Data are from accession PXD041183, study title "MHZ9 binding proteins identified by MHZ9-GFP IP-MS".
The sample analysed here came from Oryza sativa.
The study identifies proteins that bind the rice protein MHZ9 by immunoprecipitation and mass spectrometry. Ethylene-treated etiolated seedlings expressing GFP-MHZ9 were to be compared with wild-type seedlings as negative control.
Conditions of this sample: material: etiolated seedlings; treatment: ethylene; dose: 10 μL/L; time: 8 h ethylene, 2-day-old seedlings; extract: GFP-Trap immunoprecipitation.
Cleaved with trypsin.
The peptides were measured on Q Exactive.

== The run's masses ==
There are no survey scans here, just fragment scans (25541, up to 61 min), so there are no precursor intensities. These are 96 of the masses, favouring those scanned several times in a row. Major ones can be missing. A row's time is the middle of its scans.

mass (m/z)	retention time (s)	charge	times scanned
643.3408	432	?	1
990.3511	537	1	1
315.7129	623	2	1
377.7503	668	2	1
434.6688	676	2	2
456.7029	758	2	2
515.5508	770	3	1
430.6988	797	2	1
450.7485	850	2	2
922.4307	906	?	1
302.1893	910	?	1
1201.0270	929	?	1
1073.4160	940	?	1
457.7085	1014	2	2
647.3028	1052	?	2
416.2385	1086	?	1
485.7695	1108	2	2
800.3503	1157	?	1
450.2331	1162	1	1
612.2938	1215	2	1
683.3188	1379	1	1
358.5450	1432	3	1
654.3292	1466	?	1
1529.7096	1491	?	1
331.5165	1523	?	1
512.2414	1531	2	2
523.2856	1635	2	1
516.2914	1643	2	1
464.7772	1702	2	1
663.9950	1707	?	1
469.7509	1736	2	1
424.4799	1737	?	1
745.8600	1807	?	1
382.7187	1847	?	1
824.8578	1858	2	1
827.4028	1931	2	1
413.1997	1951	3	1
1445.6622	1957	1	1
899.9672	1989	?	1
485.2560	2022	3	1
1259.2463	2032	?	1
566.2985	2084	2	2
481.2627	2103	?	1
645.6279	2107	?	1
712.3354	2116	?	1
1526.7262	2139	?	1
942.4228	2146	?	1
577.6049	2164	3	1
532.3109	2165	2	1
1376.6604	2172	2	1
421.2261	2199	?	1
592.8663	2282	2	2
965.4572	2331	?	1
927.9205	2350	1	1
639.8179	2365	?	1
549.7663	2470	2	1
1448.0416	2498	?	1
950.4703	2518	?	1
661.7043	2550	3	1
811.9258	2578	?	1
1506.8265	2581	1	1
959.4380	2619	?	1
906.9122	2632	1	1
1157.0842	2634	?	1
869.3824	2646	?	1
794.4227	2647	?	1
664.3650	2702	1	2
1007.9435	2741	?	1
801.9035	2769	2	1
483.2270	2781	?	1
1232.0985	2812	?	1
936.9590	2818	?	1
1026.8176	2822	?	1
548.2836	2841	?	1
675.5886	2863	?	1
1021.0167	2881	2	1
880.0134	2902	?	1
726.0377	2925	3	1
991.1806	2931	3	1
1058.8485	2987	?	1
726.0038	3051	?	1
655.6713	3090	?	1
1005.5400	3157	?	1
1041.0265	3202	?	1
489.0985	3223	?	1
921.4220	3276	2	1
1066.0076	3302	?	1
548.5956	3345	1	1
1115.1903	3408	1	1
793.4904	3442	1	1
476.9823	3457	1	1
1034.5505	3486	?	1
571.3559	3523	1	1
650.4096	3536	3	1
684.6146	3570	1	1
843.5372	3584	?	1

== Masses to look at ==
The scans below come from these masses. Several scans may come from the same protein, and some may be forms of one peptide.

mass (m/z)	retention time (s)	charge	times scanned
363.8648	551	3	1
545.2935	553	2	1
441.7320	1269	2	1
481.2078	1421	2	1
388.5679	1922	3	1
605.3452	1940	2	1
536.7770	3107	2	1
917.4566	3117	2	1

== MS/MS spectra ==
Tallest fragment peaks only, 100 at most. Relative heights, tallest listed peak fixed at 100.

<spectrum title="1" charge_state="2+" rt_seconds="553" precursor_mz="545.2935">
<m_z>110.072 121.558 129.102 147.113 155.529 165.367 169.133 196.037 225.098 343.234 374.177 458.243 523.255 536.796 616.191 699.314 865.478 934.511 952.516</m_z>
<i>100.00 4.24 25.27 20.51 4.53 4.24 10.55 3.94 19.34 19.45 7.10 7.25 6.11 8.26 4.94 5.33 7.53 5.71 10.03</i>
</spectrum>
Annotated peaks: 110.072 (Imm-H), 129.102 (y1-H2O), 147.113 (y1), 225.098 (b2), 343.234 (y3), 374.177 (b7++), 523.255 (b5), 865.478 (y8), 934.511 (y9-H2O), 952.516 (y9)
Suggested sequence: HSLGQSHPVK
Chance of being right: 99%

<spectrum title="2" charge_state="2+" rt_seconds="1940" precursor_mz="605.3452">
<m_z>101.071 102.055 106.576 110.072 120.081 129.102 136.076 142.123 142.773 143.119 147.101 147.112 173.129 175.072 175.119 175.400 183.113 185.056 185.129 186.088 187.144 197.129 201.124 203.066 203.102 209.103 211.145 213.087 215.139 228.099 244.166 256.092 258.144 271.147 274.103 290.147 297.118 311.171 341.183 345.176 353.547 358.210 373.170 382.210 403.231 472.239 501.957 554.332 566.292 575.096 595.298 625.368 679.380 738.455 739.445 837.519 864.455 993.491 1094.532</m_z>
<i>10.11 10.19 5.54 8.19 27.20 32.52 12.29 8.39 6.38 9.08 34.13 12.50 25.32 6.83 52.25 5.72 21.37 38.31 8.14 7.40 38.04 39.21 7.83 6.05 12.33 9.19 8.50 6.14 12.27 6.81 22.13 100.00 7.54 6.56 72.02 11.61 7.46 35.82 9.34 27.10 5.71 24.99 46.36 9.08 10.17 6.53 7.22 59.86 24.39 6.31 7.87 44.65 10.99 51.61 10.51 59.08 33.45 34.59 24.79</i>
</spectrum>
Annotated peaks: 129.102 (y1-H2O), 147.112 (y1), 175.072 (a2), 185.056 (b2-H2O), 185.129 (int LA), 197.129 (int PV), 203.066 (b2), 244.166 (y2), 256.092 (b3-H2O), 258.144 (int SAV), 274.103 (b3), 311.171 (int PVN), 341.183 (y3-NH3), 345.176 (a4), 358.210 (y3), 373.170 (b4), 382.210 (int APVN), 472.239 (b5), 554.332 (y5), 625.368 (y6), 738.455 (y7), 837.519 (y8)
Suggested sequence: DSAVVLAPVNPK
Chance of being right: 99%

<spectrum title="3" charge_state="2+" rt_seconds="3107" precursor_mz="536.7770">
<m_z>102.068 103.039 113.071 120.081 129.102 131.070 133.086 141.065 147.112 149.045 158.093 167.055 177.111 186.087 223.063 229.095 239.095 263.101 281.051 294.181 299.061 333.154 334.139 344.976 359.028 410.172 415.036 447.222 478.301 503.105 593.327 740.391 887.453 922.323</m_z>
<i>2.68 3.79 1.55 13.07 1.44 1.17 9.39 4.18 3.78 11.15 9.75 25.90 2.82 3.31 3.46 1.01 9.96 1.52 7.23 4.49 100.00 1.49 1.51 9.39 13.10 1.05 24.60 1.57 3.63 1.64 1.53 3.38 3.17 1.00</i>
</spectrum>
Annotated peaks: 120.081 (Imm-F), 129.102 (y1-H2O), 147.112 (y1), 158.093 (a2), 186.087 (b2), 294.181 (y2), 333.154 (b3), 478.301 (y4), 593.327 (y5), 740.391 (y6), 887.453 (y7)
Suggested sequence: NAFFDALFK
Chance of being right: 99%

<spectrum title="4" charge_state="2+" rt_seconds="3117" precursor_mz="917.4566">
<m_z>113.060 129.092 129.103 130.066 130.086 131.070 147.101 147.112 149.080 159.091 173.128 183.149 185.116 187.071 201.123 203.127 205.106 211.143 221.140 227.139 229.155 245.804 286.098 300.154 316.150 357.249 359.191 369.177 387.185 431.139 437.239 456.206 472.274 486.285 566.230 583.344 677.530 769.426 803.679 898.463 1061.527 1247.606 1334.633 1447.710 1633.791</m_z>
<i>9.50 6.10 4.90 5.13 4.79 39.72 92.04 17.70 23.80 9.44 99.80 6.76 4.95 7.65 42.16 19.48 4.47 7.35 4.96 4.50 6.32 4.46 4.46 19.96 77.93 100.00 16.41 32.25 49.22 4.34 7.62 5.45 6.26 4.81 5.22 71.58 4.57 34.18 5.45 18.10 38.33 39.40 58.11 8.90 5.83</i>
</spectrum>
Annotated peaks: 129.103 (y1-H2O), 130.086 (y1-NH3), 147.112 (y1), 159.091 (Imm-W), 173.128 (a2), 183.149 (int PL-CO), 187.071 (int DA), 201.123 (b2), 211.143 (int PL), 300.154 (int IDA), 316.150 (b3), 357.249 (y3), 359.191 (a4), 369.177 (b4-H2O), 387.185 (b4), 437.239 (int PEPL), 486.285 (y4), 583.344 (y5), 769.426 (y6), 898.463 (y7), 1061.527 (y8), 1247.606 (y9), 1334.633 (y10), 1447.710 (y11), 1633.791 (y13)
Suggested sequence: SIDALSWYEWPEPLK
Chance of being right: 99%

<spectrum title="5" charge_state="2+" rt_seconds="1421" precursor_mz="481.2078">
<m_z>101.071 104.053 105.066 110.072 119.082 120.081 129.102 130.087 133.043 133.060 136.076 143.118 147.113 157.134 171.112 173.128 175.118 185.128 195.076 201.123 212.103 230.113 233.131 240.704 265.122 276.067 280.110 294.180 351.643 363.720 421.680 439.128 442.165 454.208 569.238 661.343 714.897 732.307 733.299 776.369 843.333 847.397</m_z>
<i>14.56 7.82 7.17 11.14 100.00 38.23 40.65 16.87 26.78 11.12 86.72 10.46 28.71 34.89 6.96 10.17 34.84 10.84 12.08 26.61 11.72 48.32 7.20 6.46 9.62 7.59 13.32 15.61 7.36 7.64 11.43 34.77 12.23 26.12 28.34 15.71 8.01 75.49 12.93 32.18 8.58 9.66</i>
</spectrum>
Annotated peaks: 101.071 (Imm-Q), 120.081 (Imm-F), 129.102 (y1-H2O), 130.087 (y1-NH3), 133.043 (Imm-C(cam)), 136.076 (Imm-Y), 147.113 (y1), 212.103 (b2-H2O), 230.113 (b2), 276.067 (int DC[+57.0215]), 294.180 (y2), 421.680 (y6-H2O++), 439.128 (int YDC[+57.0215]), 454.208 (y3), 569.238 (y4), 732.307 (y5), 843.333 (y6-NH3)
Suggested sequence: TQYDC[+57.0215]FK
Chance of being right: 99%

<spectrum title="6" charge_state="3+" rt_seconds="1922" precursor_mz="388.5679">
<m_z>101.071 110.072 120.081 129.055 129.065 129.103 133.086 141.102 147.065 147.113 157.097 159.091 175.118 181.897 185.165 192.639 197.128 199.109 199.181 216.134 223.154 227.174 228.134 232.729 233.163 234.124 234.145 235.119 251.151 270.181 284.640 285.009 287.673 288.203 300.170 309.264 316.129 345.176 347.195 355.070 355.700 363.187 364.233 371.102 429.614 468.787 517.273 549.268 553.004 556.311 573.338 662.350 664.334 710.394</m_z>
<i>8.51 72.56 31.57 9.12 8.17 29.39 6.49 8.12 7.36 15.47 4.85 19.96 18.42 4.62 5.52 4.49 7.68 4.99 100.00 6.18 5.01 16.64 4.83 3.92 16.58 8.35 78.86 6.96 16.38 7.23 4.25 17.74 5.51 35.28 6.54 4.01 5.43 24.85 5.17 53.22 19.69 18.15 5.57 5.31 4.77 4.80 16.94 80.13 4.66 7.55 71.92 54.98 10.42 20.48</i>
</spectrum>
Annotated peaks: 101.071 (a2), 110.072 (Imm-H), 129.065 (b2), 175.118 (y1), 228.134 (b3), 270.181 (int GVL), 288.203 (y2), 355.700 (y6++), 364.233 (int LLH), 468.787 (y8++), 556.311 (y5-NH3), 573.338 (y5), 710.394 (y6)
Suggested sequence: AGVLLHPTSLR
Chance of being right: 80%

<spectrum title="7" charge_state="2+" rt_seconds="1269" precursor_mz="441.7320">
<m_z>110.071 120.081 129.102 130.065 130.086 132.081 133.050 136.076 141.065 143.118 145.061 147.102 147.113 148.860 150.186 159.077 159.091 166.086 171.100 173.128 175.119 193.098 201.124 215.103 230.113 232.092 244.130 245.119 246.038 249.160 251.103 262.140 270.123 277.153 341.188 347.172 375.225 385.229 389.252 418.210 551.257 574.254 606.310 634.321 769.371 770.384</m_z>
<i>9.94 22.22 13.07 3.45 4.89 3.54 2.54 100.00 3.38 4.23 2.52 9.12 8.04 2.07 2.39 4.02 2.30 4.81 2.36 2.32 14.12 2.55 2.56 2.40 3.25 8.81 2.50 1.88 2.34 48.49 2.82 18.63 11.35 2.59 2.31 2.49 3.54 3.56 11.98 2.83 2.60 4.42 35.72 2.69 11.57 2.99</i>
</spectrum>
Annotated peaks: 129.102 (y1-H2O), 130.086 (y1-NH3), 136.076 (Imm-Y), 145.061 (int SG), 147.113 (y1), 173.128 (int SL-CO), 201.124 (int SL), 232.092 (int SGS), 244.130 (y2-H2O), 249.160 (a2), 251.103 (int YS), 262.140 (y2), 277.153 (b2), 375.225 (y3), 606.310 (y6), 769.371 (y7)
Suggested sequence: LYSGSLDK
Chance of being right: 75%

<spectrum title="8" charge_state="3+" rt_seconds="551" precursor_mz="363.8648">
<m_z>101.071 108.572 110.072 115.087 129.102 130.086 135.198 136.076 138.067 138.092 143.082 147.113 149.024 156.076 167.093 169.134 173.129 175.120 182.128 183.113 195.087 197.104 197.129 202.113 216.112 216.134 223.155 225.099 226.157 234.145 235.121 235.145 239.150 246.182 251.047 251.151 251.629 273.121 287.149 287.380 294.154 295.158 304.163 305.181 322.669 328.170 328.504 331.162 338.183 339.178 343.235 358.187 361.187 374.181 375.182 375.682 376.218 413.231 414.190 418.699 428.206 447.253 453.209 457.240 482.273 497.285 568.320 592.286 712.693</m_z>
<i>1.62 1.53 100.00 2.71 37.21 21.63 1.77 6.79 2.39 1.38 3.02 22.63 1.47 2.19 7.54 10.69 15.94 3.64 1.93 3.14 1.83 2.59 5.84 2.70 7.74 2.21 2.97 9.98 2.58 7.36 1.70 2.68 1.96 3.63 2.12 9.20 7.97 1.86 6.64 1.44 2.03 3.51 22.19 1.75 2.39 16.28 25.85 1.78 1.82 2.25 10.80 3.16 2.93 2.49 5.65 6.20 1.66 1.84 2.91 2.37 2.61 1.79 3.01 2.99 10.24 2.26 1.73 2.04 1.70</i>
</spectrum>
The same neutral mass as scan 1, in a different charge state and at about the same time. Recurring here: scan 1's b2, b7++, y1 and y3.
Annotated peaks: 101.071 (Imm-Q), 110.072 (Imm-H), 129.102 (y1-H2O), 130.086 (y1-NH3), 147.113 (y1), 197.104 (a2), 225.099 (b2), 246.182 (y2), 273.121 (int GQS), 338.183 (b3), 343.235 (y3), 358.187 (parent-NH3+++), 374.181 (b7++), 414.190 (b8-NH3++), 592.286 (b6-H2O)
Suggested sequence: HSLGQSHPVK
Chance of being right: 90%

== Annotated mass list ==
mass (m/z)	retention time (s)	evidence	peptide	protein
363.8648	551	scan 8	HSLGQSHPVK	R40G2
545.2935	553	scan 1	HSLGQSHPVK	R40G2
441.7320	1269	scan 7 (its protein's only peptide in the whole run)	LYSGSLDK (uncertain)	AOC, if the peptide is right (rests on one peptide)
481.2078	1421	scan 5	TQYDC[+57.0215]FK	DPE1
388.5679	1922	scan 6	AGVLLHPTSLR (uncertain)	DPE1, if the peptide is right
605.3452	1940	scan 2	DSAVVLAPVNPK	R40G2
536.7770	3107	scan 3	NAFFDALFK	DPE1
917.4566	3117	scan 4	SIDALSWYEWPEPLK	DPE1

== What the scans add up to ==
- Scans 1, 2 and 8: 2 peptides of Ricin B-like lectin R40G2 (R40G2, Q6Z4N6). These scans cover residues 38-49 and 87-96 of its 343 residues.
- Scans 3, 4 and 5: 3 peptides of 4-alpha-glucanotransferase DPE1, chloroplastic/amyloplastic (DPE1, Q8LI30). These scans cover residues 221-227, 248-262 and 420-428 of its 594 residues. Scan 6 may belong here too.